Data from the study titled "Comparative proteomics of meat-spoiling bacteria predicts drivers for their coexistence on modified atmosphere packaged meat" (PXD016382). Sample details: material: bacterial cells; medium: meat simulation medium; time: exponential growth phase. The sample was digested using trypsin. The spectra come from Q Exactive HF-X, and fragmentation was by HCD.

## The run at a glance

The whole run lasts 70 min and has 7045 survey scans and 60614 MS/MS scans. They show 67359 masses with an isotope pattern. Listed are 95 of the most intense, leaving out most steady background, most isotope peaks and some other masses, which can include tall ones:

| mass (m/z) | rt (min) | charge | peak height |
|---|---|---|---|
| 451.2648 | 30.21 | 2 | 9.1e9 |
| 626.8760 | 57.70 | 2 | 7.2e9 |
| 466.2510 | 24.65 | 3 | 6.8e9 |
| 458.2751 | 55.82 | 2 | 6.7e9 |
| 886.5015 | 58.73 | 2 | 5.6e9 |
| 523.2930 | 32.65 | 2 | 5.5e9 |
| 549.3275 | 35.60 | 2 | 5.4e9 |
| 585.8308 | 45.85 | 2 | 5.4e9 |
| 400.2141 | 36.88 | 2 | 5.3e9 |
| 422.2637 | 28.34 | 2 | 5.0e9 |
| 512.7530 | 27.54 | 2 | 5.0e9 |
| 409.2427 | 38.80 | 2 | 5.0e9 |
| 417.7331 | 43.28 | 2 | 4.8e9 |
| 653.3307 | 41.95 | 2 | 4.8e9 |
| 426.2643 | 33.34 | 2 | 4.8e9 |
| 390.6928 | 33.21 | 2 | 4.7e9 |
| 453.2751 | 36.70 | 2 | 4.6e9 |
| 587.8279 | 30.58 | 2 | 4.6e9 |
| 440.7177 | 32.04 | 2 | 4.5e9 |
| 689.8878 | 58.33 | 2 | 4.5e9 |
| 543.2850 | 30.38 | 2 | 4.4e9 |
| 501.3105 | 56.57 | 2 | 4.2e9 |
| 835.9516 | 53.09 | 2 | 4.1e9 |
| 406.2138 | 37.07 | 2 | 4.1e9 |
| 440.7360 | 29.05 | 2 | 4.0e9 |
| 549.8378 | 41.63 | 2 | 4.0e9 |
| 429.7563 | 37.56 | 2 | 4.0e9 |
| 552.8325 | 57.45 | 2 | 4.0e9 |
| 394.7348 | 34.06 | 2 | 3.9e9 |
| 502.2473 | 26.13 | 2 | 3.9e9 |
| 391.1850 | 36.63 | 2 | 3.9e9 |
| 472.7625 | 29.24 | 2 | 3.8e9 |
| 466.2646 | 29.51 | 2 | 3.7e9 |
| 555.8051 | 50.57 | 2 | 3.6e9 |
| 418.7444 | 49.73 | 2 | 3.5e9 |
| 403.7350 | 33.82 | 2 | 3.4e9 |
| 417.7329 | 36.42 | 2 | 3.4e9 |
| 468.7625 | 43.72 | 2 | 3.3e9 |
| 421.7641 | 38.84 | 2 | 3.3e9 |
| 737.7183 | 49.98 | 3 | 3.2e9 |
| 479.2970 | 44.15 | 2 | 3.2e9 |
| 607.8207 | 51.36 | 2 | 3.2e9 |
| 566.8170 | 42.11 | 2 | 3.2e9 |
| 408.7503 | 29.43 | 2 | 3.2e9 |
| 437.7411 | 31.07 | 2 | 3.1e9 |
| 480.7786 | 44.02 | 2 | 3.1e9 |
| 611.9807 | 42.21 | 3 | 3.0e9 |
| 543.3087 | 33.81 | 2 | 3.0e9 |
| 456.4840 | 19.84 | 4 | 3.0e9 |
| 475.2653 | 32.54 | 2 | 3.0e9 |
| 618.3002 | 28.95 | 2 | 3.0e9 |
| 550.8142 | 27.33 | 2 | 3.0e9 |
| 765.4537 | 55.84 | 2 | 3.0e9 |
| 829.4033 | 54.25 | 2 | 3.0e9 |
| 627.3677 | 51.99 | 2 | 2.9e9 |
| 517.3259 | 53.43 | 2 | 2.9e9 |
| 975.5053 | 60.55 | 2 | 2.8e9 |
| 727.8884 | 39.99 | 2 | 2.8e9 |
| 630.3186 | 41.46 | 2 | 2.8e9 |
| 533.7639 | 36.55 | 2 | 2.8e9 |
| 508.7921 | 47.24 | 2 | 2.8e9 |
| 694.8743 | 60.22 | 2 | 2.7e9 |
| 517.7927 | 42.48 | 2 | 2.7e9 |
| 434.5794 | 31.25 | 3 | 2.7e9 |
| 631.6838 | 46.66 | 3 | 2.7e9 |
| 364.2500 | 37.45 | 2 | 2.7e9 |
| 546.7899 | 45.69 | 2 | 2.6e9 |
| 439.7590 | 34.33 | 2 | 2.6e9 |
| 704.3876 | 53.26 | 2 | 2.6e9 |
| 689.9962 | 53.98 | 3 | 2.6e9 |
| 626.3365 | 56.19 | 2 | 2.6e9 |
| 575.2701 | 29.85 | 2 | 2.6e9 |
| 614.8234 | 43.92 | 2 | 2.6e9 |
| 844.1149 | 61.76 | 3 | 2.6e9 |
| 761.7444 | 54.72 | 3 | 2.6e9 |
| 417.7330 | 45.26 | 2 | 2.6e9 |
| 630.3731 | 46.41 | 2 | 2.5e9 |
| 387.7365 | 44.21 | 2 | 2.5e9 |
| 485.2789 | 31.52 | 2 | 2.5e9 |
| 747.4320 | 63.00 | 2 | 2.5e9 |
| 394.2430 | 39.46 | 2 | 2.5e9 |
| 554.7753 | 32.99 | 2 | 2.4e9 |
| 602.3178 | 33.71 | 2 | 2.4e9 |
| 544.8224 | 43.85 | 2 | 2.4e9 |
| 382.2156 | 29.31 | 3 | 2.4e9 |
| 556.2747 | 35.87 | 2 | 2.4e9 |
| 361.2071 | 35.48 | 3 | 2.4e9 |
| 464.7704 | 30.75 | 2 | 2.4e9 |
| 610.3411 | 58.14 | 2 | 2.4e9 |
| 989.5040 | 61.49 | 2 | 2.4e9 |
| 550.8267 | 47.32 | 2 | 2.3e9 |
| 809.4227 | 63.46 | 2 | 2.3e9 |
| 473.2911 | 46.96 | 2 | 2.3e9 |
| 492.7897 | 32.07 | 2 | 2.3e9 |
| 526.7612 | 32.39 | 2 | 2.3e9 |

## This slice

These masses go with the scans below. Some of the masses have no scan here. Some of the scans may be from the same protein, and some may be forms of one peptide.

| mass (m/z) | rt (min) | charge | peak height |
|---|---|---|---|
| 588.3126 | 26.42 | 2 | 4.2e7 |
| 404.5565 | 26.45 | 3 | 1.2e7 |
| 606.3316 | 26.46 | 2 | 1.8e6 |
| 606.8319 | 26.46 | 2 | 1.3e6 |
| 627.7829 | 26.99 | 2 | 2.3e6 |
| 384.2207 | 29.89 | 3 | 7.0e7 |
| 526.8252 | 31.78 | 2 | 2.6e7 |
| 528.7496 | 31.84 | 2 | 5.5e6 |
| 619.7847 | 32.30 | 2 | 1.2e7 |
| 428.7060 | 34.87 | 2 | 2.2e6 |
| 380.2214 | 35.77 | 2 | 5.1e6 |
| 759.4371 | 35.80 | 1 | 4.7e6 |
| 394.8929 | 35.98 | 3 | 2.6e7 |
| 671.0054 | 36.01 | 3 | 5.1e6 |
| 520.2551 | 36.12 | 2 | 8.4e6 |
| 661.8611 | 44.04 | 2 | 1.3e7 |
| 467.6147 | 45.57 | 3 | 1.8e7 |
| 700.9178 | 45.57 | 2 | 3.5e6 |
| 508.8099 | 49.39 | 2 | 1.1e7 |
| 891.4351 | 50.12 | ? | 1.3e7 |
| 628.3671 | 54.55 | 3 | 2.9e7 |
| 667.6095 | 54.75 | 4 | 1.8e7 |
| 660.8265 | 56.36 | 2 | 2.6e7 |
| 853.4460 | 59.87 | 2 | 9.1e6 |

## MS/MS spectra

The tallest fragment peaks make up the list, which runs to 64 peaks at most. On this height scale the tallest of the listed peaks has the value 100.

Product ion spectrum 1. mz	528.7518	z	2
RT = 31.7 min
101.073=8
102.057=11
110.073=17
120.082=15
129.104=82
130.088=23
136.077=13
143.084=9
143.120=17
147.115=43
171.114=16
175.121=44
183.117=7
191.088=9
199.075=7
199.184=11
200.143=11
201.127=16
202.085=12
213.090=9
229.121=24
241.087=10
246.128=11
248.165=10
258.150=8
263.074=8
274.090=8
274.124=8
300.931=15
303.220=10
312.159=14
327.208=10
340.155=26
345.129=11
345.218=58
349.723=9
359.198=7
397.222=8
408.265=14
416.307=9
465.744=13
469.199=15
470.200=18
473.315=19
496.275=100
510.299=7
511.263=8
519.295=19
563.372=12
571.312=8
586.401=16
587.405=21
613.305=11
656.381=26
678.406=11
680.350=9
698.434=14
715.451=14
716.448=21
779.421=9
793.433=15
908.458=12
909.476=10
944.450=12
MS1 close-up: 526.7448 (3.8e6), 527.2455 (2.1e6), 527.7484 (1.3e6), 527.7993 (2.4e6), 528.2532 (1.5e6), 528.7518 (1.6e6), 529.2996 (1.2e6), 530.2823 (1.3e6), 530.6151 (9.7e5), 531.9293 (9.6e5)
Rank 1: M[+15.9949]DDDFIKR at M+1
Confidence in the match: 0.90
Assigned peaks:
- y1, 175.12
- y2, 303.22
- y3, 416.31
- y4, 563.37
- y5, 678.41
- y6, 793.43
- y6(2+), 397.22
- y7, 908.46
- b2, 263.07
- b2-64, 199.08
- Imm-F, 120.08

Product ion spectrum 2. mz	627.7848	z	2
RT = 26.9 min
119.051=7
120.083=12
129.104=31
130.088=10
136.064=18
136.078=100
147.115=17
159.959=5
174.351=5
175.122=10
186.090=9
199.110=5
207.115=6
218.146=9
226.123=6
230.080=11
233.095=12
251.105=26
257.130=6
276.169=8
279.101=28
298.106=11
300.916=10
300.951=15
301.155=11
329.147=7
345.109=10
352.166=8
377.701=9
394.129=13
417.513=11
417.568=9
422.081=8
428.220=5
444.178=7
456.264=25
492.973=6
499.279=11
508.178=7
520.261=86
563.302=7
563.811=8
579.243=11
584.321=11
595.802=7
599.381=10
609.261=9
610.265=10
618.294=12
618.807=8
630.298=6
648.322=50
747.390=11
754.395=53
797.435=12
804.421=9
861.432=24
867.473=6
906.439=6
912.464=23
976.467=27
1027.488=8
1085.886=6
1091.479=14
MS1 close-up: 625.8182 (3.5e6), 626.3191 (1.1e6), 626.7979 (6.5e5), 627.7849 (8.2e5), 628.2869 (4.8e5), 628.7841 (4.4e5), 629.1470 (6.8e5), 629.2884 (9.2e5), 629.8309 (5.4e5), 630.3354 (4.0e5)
Rank 1: YDDGGVQPM[+15.9949]TR
Confidence in the match: 0.99
Assigned peaks:
- y1, 175.12
- y2, 276.17
- y4, 520.26
- y5, 648.32
- y6, 747.39
- y7, 804.42
- y8, 861.43
- y9, 976.47
- y10, 1091.48
- b2, 279.10
- b3, 394.13
- b5, 508.18
- y4-64, 456.26
- y5-64, 584.32
- y8-64, 797.44
- y9-64, 912.46
- y10-64, 1027.49
- a2, 251.11
- internal-QP, 226.12
- internal-DGG, 230.08
- internal-DGGV, 329.15
- internal-DDGG, 345.11
- Imm-Y, 136.08

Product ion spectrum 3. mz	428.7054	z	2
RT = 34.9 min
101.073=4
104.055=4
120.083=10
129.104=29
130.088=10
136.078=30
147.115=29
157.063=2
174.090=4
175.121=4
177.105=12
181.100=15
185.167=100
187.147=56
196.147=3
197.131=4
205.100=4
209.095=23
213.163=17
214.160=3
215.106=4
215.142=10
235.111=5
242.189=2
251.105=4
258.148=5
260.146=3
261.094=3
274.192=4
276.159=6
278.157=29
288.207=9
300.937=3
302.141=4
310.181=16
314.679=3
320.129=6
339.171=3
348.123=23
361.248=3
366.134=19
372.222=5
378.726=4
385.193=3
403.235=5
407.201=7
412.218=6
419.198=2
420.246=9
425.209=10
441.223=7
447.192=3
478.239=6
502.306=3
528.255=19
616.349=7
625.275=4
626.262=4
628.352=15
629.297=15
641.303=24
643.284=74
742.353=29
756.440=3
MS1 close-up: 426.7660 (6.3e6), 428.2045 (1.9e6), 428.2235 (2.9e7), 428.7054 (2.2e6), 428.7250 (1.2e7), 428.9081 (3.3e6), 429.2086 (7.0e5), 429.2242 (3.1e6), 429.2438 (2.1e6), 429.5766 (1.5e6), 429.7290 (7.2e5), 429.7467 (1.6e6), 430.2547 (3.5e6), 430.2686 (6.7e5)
Rank 1: EPGFDYK at M+1
Confidence in the match: 0.90
Assigned peaks:
- y1, 147.12
- y2, 310.18
- y3, 425.21
- y5, 629.30
- y1-17, 130.09
- b2-18, 209.10
- p-18(2+), 419.20
- Imm-F, 120.08
- Imm-Y, 136.08

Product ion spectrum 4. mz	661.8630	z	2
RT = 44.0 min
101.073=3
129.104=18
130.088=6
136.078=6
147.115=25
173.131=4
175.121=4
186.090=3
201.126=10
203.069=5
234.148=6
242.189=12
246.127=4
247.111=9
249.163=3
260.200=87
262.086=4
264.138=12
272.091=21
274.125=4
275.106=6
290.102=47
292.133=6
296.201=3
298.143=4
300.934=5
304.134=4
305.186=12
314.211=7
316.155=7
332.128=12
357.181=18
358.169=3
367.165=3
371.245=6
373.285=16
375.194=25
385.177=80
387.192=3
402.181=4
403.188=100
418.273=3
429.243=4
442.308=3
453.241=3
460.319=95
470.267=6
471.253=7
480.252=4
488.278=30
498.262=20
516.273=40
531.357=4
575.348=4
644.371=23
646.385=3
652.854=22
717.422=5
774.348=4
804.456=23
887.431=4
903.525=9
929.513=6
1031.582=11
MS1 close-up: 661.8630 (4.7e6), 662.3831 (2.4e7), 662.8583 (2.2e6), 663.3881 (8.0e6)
Rank 1: QYGAVSADLIASK
Confidence in the match: 0.99
Assigned peaks:
- y1, 147.12
- y2, 234.15
- y3, 305.19
- y4, 418.27
- y5, 531.36
- y6, 646.39
- y7, 717.42
- y8, 804.46
- y9, 903.53
- y11, 1031.58
- b2, 292.13
- y1-18, 129.10
- y1-17, 130.09
- b2-18, 274.13
- b2-17, 275.11
- b3-17, 332.13
- b4-18, 402.18
- b8-18, 774.35
- b9-18, 887.43
- a1, 101.07
- a2, 264.14
- p-18(2+), 652.85
- Imm-Y, 136.08

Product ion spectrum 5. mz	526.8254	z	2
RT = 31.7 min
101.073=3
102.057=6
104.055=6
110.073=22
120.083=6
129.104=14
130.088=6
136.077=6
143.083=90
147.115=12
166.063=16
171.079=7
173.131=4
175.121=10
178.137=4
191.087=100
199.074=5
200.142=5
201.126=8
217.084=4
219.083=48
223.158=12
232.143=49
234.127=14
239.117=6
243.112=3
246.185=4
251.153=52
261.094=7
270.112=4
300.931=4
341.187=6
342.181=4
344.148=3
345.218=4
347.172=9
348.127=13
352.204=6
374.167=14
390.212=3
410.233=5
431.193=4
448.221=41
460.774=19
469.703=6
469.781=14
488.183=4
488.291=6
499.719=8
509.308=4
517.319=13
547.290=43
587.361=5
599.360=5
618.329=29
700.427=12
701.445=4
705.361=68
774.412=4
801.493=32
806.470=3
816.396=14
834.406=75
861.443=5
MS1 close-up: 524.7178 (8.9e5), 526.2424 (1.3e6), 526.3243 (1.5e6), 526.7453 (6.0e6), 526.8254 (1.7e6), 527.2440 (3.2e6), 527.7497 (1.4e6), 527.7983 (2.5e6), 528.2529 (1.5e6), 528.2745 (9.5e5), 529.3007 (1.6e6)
Rank 1: LHTLVNQVK at M+1
Confidence in the match: 0.99
Assigned peaks:
- y1, 147.12
- y2, 246.19
- y4, 488.29
- y5, 587.36
- y7, 801.49
- y8(2+), 469.78
- b2, 251.15
- b3, 352.20
- b7, 806.47
- y1-18, 129.10
- y1-17, 130.09
- y8-18(2+), 460.77
- a2, 223.16
- p-18(2+), 517.32
- internal-VNQ, 342.18
- Imm-Q, 101.07
- Imm-H, 110.07

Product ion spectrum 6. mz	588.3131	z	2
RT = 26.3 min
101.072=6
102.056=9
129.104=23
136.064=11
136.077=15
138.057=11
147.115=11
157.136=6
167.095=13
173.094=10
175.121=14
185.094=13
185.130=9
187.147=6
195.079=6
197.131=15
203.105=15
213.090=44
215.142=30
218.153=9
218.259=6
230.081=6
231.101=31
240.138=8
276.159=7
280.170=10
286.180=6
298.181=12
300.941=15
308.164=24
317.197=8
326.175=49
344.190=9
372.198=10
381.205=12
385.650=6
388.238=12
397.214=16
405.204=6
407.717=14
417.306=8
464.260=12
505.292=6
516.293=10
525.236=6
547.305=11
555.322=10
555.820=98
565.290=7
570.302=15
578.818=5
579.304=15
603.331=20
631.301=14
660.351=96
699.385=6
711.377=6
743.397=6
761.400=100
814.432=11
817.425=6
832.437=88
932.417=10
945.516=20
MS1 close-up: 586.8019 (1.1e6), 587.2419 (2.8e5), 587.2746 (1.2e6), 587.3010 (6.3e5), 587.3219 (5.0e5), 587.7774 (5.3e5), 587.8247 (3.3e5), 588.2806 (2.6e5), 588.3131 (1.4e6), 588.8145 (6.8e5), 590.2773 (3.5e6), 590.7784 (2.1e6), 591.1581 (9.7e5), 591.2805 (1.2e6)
Rank 1: ETIATGSQAAAR
Confidence in the match: 0.99
Assigned peaks:
- y1, 175.12
- y3, 317.20
- y4, 388.24
- y5, 516.29
- y6, 603.33
- y7, 660.35
- y8, 761.40
- y8(2+), 381.21
- y9, 832.44
- y10, 945.52
- b2, 231.10
- b3, 344.19
- y8-18, 743.40
- y8-18(2+), 372.20
- y9-18, 814.43
- y9-18(2+), 407.72
- y10-18(2+), 464.26
- b2-18, 213.09
- b3-18, 326.18
- b4-18, 397.21
- a1, 102.06
- a2, 203.11
- p-18(2+), 579.30
- internal-IA-28, 157.14
- internal-AT, 173.09
- internal-IA, 185.13
- internal-TI-28, 187.15
- internal-TI-18, 197.13
- internal-TI, 215.14
- internal-TIA, 286.18
- Imm-Q, 101.07

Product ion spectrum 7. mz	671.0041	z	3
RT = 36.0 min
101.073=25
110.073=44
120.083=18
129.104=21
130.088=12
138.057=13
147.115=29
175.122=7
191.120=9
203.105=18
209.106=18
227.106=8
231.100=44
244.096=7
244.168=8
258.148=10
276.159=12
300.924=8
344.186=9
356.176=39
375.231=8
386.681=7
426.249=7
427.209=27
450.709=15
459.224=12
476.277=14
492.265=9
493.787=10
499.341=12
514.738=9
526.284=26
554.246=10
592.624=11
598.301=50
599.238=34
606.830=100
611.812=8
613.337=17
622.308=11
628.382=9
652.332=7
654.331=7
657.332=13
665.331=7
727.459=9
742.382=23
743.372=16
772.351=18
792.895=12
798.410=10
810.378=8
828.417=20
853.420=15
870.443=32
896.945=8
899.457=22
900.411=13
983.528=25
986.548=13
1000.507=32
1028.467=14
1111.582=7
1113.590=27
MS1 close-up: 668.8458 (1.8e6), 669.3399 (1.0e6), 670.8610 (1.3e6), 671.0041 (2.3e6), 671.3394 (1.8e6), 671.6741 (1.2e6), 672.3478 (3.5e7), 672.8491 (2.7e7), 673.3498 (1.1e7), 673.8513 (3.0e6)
Rank 1: FAHAVMDQQLQEHTVEK
Confidence in the match: 0.99
Assigned peaks:
- y1, 147.12
- y2, 276.16
- y3, 375.23
- y4, 476.28
- y5, 613.34
- y6, 742.38
- y7, 870.44
- y8, 983.53
- y8(2+), 492.27
- y9, 1111.58
- y12(2+), 743.37
- y13(2+), 792.90
- y14(2+), 828.42
- y15(2+), 896.95
- y15(3+), 598.30
- b3, 356.18
- b4, 427.21
- b5, 526.28
- b6, 657.33
- b7, 772.35
- b7(2+), 386.68
- b8, 900.41
- b8(2+), 450.71
- b9, 1028.47
- b9(2+), 514.74
- y1-18, 129.10
- y1-17, 130.09
- y2-18, 258.15
- y7-17, 853.42
- y10-17(2+), 611.81
- b14-17(2+), 810.38
- a2, 191.12
- p-17(3+), 665.33
- internal-AH, 209.11
- internal-DQ, 244.10
- Imm-Q, 101.07
- Imm-H, 110.07
- Imm-F, 120.08

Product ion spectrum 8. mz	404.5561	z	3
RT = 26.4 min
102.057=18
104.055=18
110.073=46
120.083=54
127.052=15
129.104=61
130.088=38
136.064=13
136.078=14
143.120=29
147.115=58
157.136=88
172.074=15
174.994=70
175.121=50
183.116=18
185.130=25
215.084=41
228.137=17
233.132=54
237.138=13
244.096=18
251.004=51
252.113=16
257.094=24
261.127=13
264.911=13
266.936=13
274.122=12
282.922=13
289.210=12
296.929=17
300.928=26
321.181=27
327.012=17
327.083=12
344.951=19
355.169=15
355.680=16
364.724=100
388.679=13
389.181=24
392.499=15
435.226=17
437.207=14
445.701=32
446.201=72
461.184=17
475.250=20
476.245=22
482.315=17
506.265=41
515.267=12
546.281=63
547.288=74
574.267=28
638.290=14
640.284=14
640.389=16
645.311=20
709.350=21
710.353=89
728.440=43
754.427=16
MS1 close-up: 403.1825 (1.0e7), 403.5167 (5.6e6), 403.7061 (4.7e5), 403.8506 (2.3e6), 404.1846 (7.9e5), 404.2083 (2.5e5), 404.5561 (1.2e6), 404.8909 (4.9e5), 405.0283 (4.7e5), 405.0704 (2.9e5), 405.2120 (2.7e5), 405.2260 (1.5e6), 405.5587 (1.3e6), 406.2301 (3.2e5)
Rank 1: LNETNGTVHVK
Confidence in the match: 0.85
Lower-ranked matches: another sequence or form (confidence 0.15)
Assigned peaks:
- y1, 147.12
- y4, 482.32
- y6, 640.39
- y7, 754.43
- b2, 228.14
- y1-18, 129.10
- y1-17, 130.09
- Imm-E, 102.06
- Imm-H, 110.07

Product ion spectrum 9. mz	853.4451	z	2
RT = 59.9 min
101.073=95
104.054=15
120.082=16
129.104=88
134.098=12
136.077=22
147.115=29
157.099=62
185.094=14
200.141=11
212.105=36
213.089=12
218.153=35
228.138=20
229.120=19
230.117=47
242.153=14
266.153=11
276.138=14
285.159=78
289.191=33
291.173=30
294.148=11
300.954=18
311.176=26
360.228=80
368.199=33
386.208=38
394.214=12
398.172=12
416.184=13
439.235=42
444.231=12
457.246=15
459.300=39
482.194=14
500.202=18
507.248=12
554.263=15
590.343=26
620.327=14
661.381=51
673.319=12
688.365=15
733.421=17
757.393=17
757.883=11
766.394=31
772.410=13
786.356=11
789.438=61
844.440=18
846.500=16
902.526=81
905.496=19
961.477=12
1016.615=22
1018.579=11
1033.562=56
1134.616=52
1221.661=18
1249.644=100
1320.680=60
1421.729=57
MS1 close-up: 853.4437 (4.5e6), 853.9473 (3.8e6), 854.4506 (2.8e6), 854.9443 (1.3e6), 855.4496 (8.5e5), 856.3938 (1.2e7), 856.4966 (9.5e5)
Rank 1: GVQTADTMLQAMVAAAK
Confidence in the match: 0.99
Assigned peaks:
- y1, 147.12
- y2, 218.15
- y3, 289.19
- y4, 360.23
- y5, 459.30
- y6, 590.34
- y7, 661.38
- y8, 789.44
- y9, 902.53
- y10, 1033.56
- y11, 1134.62
- y12, 1249.64
- y13, 1320.68
- y14, 1421.73
- b2, 157.10
- b3, 285.16
- b4, 386.21
- b5, 457.25
- b7, 673.32
- y2-18, 200.14
- y8-17, 772.41
- y15-18(2+), 766.39
- b4-18, 368.20
- b5-18, 439.24
- b6-18, 554.26
- b8-18, 786.36
- a2, 129.10
- p-18(2+), 844.44
- internal-QT-18, 212.11
- internal-VQ, 228.14
- internal-QT, 230.12
- internal-LQ, 242.15
- internal-QTAD, 416.18
- internal-MLQA, 444.23
- Imm-Q, 101.07
- Imm-M, 104.05

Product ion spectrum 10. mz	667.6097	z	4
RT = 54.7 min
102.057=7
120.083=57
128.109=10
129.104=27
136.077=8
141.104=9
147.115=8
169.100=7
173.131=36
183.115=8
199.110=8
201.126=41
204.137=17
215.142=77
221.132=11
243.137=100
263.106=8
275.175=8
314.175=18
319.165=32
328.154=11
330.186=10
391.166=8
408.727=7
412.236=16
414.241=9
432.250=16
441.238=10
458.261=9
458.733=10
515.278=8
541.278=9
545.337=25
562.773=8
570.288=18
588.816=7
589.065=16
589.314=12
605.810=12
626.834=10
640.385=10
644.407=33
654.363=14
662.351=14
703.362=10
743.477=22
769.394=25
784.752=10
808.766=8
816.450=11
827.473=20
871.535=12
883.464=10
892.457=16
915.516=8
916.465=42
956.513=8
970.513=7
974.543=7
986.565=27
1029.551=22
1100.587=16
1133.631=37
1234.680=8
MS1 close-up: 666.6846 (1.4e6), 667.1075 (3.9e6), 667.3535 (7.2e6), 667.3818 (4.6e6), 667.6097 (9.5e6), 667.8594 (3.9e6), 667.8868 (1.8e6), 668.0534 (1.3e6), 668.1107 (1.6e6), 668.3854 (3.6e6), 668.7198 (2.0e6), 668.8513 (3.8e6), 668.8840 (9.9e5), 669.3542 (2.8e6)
Rank 1: LEAPTEIKPGETADLALFDLEHQK at M+2
Confidence in the match: 0.99
Assigned peaks:
- y1, 147.12
- y2, 275.18
- y3, 412.24
- y4, 541.28
- y5, 654.36
- y6, 769.39
- y7, 916.47
- y7(2+), 458.73
- y8, 1029.55
- y8(2+), 515.28
- y9, 1100.59
- y16(2+), 892.46
- y17(2+), 956.51
- y21(3+), 784.75
- y21(4+), 588.82
- b2, 243.14
- b3, 314.18
- y1-18, 129.10
- a2, 215.14
- internal-AP-28, 141.10
- internal-AP, 169.10
- internal-PT, 199.11
- internal-FD, 263.11
- internal-PTE, 328.15
- internal-PTEI, 441.24
- Imm-E, 102.06
- Imm-F, 120.08
- y21(4+)+i, 589.07
- y21(4+)+2i, 589.31

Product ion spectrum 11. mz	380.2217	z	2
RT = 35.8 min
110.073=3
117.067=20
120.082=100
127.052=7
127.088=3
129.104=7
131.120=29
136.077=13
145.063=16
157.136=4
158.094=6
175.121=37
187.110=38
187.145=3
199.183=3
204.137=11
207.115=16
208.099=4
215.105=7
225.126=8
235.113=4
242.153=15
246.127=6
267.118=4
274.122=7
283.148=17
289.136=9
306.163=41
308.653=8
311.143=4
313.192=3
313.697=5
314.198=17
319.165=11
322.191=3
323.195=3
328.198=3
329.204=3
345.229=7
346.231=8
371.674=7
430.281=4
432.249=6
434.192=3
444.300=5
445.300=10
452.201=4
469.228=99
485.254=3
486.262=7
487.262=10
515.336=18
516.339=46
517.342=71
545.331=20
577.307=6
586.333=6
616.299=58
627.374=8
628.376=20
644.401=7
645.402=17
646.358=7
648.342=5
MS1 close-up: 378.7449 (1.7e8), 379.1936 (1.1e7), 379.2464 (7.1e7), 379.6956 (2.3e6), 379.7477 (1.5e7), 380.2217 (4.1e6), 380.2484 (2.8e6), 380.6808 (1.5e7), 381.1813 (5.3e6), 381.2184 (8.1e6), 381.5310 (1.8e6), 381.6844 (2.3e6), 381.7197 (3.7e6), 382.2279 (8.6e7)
Rank 1: DVLIDGK
Confidence in the match: 0.90
Assigned peaks:
- y2, 204.14
- y3, 319.17
- y4, 432.25
- y5, 545.33
- y6, 644.40
- b2, 215.11
- y1-18, 129.10
- y6-17, 627.37
- y6-18(2+), 313.70
- y6-17(2+), 314.20
- a2, 187.11

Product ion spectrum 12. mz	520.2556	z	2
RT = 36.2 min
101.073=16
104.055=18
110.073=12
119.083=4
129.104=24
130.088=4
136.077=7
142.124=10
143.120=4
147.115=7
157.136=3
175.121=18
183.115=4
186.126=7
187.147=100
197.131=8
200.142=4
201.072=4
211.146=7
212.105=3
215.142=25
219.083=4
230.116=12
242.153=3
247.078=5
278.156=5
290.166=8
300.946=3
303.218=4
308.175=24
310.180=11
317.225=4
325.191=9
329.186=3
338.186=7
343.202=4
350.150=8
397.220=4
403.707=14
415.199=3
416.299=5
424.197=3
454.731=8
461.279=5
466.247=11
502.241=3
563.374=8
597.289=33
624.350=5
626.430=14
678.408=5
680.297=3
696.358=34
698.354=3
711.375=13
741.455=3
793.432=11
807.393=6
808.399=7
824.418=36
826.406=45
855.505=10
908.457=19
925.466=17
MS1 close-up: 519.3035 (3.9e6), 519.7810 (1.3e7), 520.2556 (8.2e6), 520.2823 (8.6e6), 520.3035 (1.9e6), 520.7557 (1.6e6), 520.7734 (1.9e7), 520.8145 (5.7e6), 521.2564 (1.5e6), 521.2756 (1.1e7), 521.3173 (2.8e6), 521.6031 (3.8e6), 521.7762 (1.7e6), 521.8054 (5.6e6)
Rank 1: MDDDFIKR
Confidence in the match: 0.90
Assigned peaks:
- y1, 175.12
- y2, 303.22
- y3, 416.30
- y4, 563.37
- y5, 678.41
- y6, 793.43
- y6(2+), 397.22
- y7, 908.46
- y7(2+), 454.73
- b2, 247.08
- b7-18(2+), 424.20
- a2, 219.08
- Imm-M, 104.06
Looks chimeric with: ITQVMQYR/2 at m/z 519.78, with b2 215.14, y2 338.19, b3 343.20, y3 466.25, y4 597.29, y5 696.36, y6 824.42, y7 925.47

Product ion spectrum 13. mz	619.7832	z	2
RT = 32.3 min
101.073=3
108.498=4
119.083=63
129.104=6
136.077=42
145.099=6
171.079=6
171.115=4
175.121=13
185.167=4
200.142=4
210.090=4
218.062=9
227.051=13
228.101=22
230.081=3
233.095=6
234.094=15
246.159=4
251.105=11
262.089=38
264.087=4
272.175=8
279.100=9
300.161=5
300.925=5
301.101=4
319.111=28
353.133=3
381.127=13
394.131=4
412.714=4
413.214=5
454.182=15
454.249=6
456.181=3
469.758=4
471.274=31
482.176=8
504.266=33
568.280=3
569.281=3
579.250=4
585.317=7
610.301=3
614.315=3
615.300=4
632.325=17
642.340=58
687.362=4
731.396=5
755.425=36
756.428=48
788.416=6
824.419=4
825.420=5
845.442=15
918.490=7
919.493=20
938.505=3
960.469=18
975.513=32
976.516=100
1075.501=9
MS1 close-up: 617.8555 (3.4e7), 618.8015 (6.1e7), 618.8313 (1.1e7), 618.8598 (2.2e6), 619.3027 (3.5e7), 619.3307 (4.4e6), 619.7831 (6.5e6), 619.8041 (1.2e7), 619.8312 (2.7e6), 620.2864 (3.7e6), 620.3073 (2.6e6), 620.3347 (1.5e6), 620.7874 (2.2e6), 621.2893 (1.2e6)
Relative to scan 2, the neutral mass is about 16.00 Da lighter. Recurring here: scan 2's b2, b3 and y1. Moved by the same mass: scan 2's y4 to 504.27, y5 to 632.33, y6 to 731.40, y7 to 788.42, y8 to 845.44.
Rank 1: YDDGGVQPMTR
Confidence in the match: 0.99
Assigned peaks:
- y1, 175.12
- y4, 504.27
- y5, 632.33
- y6, 731.40
- y7, 788.42
- y8, 845.44
- y9, 960.47
- y10, 1075.50
- b2, 279.10
- b3, 394.13
- y5-18, 614.32
- y5-17, 615.30
- a2, 251.11
- internal-DGG, 230.08
- Imm-Q, 101.07
- Imm-Y, 136.08

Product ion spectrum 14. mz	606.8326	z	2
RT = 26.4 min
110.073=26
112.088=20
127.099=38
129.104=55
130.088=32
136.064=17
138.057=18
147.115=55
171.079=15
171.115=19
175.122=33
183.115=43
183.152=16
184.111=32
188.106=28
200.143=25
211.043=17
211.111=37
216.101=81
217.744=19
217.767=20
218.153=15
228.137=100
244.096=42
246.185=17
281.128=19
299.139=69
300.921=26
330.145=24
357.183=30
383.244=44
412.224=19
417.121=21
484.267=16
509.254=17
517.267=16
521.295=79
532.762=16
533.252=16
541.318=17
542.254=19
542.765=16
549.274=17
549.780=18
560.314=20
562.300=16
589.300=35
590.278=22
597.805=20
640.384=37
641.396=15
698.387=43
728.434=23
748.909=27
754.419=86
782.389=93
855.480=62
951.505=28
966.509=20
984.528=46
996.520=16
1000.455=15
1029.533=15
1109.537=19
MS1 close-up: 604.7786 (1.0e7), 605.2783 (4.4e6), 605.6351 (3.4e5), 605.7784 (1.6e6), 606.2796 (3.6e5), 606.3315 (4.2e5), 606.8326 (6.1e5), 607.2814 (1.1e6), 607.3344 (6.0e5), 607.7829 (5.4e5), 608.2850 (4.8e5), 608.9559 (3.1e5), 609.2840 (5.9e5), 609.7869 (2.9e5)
Rank 1: LNETNGTVHVK at M+1
Confidence in the match: 0.99
Assigned peaks:
- y1, 147.12
- y2, 246.19
- y3, 383.24
- y6, 640.38
- y7, 754.42
- y8, 855.48
- y9, 984.53
- y10(2+), 549.78
- b2, 228.14
- b3, 357.18
- y1-18, 129.10
- y1-17, 130.09
- y9-18, 966.51
- b2-17, 211.11
- a2, 200.14
- p-17(2+), 597.81
- Imm-H, 110.07

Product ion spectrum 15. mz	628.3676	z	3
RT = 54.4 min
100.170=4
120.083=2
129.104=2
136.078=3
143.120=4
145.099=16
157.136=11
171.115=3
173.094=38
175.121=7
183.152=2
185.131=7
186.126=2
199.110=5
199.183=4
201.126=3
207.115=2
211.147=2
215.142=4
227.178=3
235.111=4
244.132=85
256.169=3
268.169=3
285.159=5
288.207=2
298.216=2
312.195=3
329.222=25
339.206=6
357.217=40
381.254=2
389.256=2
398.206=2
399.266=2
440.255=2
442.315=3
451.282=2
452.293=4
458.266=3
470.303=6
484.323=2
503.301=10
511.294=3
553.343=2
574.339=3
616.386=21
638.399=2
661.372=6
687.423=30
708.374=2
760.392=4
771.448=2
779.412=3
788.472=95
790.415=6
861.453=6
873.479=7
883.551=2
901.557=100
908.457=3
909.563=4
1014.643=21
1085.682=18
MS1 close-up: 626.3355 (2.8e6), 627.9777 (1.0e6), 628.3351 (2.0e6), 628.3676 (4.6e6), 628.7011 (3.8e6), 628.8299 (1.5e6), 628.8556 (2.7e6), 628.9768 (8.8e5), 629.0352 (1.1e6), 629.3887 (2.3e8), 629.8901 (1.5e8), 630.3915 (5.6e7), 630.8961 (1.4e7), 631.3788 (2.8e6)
Rank 1: KLEIPGITGLAESSQLAR
Confidence in the match: 0.90
Assigned peaks:
- y1, 175.12
- y5, 574.34
- y6, 661.37
- y7, 790.42
- y8, 861.45
- b4, 484.32
- b6, 638.40

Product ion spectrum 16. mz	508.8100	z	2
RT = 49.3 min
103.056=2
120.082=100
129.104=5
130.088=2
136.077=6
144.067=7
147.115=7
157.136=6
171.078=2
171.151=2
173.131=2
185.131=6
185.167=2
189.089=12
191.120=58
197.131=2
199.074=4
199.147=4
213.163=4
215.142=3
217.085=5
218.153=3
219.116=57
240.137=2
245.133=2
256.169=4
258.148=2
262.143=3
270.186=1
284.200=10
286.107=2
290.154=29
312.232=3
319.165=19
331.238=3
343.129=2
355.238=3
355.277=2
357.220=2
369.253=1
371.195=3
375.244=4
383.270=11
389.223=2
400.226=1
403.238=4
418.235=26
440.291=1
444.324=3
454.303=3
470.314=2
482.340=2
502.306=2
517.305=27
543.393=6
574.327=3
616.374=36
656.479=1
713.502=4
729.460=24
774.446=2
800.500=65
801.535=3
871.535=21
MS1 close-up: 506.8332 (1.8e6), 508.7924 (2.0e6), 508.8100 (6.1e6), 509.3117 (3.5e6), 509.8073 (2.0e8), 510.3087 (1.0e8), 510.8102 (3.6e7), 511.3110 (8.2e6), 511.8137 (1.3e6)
Rank 1: DTSGIVLLAK
Confidence in the match: 0.90
Assigned peaks:
- y1, 147.12
- y2, 218.15
- y3, 331.24
- y4, 444.32
- y5, 543.39
- y6, 656.48
- y7, 713.50
- b2, 217.09
- y1-18, 129.10
- y1-17, 130.09
- b2-18, 199.07
- b3-18, 286.11
- b4-18, 343.13
- a2, 189.09
Looks chimeric with: FAALVVVGDK/2 at m/z 509.81, with b2 219.12, y2 262.14, b3 290.15, y3 319.17, b4 403.24, y4 418.24, b5 502.31, y5 517.31, y6 616.37, y7 729.46, y8 800.50, y9 871.54

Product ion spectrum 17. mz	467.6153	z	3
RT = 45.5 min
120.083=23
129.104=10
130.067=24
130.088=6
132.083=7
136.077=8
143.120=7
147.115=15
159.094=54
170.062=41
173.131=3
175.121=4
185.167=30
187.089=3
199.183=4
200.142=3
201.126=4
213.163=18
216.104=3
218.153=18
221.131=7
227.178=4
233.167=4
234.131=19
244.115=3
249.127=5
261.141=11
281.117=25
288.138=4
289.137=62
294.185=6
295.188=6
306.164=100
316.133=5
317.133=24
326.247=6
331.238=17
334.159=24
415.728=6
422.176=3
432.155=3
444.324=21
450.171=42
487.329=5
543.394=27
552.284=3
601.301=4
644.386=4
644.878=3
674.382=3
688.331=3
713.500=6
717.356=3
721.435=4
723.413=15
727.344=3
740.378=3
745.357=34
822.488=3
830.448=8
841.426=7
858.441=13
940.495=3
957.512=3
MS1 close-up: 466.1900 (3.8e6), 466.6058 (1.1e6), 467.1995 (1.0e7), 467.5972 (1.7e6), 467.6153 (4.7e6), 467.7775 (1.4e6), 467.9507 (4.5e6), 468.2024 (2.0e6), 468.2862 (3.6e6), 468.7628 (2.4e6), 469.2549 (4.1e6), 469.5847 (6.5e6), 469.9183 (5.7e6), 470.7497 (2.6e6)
Relative to scan 16, this peptide measures about 384.22 Da heavier. Recurring here: that scan's y1, y2, y3, y4, y5 and y7. Moved by the same mass: that scan's b2 to 601.30 (b5 here).
Rank 1: LDRDTSGIVLLAK
Confidence in the match: 0.99
Assigned peaks:
- y1, 147.12
- y2, 218.15
- y3, 331.24
- y4, 444.32
- y5, 543.39
- y7, 713.50
- b5, 601.30
- b6, 688.33
- b7, 745.36
- b8, 858.44
- b9, 957.51
- y1-18, 129.10
- y1-17, 130.09
- y2-18, 200.14
- b7-18, 727.34
- a2, 201.13
- a8, 830.45
- internal-IVL, 326.25

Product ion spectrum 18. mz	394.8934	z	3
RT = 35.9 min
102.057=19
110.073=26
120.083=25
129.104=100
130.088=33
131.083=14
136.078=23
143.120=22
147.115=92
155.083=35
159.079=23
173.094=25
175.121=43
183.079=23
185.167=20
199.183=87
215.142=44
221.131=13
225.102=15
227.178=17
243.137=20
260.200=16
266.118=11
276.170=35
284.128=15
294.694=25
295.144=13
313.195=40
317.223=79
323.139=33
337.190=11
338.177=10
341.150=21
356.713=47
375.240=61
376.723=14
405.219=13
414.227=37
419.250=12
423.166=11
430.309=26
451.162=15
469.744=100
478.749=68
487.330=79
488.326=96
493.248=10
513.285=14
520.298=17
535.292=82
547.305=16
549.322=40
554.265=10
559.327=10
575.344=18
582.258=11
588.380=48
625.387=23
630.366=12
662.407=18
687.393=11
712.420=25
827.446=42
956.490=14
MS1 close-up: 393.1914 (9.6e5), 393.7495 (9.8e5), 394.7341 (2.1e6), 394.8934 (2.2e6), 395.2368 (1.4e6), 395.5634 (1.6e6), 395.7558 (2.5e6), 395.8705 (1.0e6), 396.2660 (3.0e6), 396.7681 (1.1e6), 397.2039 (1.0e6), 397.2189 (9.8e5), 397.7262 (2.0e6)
Rank 1: ILEDSHLVTR
Confidence in the match: 0.99
Assigned peaks:
- y1, 175.12
- y2, 276.17
- y3, 375.24
- y4, 488.33
- y5, 625.39
- y5(2+), 313.20
- y6, 712.42
- y6(2+), 356.71
- y7, 827.45
- y7(2+), 414.23
- y8, 956.49
- y8(2+), 478.75
- y9(2+), 535.29
- b2, 227.18
- y7-18(2+), 405.22
- y8-18(2+), 469.74
- a2, 199.18
- internal-LE-28, 215.14
- internal-SH, 225.10
- internal-LE, 243.14
- Imm-E, 102.06
- Imm-H, 110.07

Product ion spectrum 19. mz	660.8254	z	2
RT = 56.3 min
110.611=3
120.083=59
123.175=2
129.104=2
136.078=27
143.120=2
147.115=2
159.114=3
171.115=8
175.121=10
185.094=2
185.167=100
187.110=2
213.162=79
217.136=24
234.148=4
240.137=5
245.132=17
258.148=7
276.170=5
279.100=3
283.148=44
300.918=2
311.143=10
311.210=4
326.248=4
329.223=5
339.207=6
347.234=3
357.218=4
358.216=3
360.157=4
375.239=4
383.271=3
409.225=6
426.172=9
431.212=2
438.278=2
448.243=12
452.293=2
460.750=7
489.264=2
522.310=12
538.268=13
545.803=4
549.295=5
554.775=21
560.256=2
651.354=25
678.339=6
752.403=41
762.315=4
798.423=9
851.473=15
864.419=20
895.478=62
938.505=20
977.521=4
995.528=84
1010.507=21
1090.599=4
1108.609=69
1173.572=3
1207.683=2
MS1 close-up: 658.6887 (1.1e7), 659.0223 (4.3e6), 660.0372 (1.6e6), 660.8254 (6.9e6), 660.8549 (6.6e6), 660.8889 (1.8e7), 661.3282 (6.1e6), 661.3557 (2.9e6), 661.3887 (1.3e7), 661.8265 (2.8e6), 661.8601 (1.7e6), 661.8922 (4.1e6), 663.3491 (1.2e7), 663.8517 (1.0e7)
Rank 1: FYDPFIEAYR
Confidence in the match: 0.99
Assigned peaks:
- y1, 175.12
- y3, 409.23
- y4, 538.27
- y5, 651.35
- y6, 798.42
- y7, 895.48
- y7(2+), 448.24
- y8, 1010.51
- y9, 1173.57
- b2, 311.14
- b3, 426.17
- a2, 283.15
- internal-PFI, 358.22
- internal-DPF, 360.16
- Imm-F, 120.08
- Imm-Y, 136.08
Looks chimeric with: LVIGSVTEFVTR/2 at m/z 660.89, with b2 213.16, y2 276.17, b3 326.25, y3 375.24, b4 383.27, y4 522.31, y6 752.40, y7 851.47, y8 938.51, y9 995.53, y10 1108.61, y11 1207.68

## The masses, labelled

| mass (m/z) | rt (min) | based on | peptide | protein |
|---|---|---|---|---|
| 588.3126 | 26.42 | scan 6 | ETIATGSQAAAR | pyrC |
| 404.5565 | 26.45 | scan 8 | LNETNGTVHVK | pyrC |
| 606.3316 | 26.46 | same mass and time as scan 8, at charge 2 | LNETNGTVHVK | pyrC |
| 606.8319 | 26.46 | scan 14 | LNETNGTVHVK at M+1 | pyrC |
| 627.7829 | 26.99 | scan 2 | YDDGGVQPM[+15.9949]TR | Pseudouridine synthase (A0ABP2B2L6) |
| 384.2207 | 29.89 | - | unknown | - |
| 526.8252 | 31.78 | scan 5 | LHTLVNQVK at M+1 | Pseudouridine synthase (A0ABP2B2L6) |
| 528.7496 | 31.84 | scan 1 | M[+15.9949]DDDFIKR at M+1 | Pseudouridine synthase (A0ABP2B2L6) |
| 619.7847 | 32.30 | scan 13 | YDDGGVQPMTR | Pseudouridine synthase (A0ABP2B2L6) |
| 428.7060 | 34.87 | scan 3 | EPGFDYK at M+1 | pyrC |
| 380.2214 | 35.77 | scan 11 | DVLIDGK | pyrC |
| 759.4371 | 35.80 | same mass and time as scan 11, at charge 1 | DVLIDGK | pyrC |
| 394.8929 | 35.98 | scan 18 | ILEDSHLVTR | pyrC |
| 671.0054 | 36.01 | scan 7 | FAHAVMDQQLQEHTVEK | Pseudouridine synthase (A0ABP2B2L6) |
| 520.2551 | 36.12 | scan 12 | MDDDFIKR | Pseudouridine synthase (A0ABP2B2L6) |
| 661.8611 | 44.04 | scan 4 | QYGAVSADLIASK | pyrC |
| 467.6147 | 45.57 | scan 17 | LDRDTSGIVLLAK | Pseudouridine synthase (A0ABP2B2L6) |
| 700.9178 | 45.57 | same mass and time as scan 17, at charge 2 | LDRDTSGIVLLAK | Pseudouridine synthase (A0ABP2B2L6) |
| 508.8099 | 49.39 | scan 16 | DTSGIVLLAK | Pseudouridine synthase (A0ABP2B2L6) |
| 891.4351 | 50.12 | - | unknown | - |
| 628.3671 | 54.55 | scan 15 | KLEIPGITGLAESSQLAR | pyrC |
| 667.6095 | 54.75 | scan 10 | LEAPTEIKPGETADLALFDLEHQK at M+2 | pyrC |
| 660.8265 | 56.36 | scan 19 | FYDPFIEAYR | Pseudouridine synthase (A0ABP2B2L6) |
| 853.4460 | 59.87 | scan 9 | GVQTADTMLQAMVAAAK | pyrC |

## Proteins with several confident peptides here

- Scans 1, 2, 5, 7, 12, 13, 16, 17 and 19: 7 peptides of Pseudouridine synthase (C122C_0384, A0ABP2B2L6). These scans cover residues 106-114, 133-145, 148-164, 188-195, 214-224 and 274-283 of its 300 residues.
- Scans 3, 4, 6, 8, 9, 10, 11, 14, 15 and 18: 9 peptides of Dihydroorotase (pyrC, A0A9Q3XU63). These scans cover residues 9-25, 61-79, 107-130, 151-167, 195-212 and 360-383 of its 422 residues.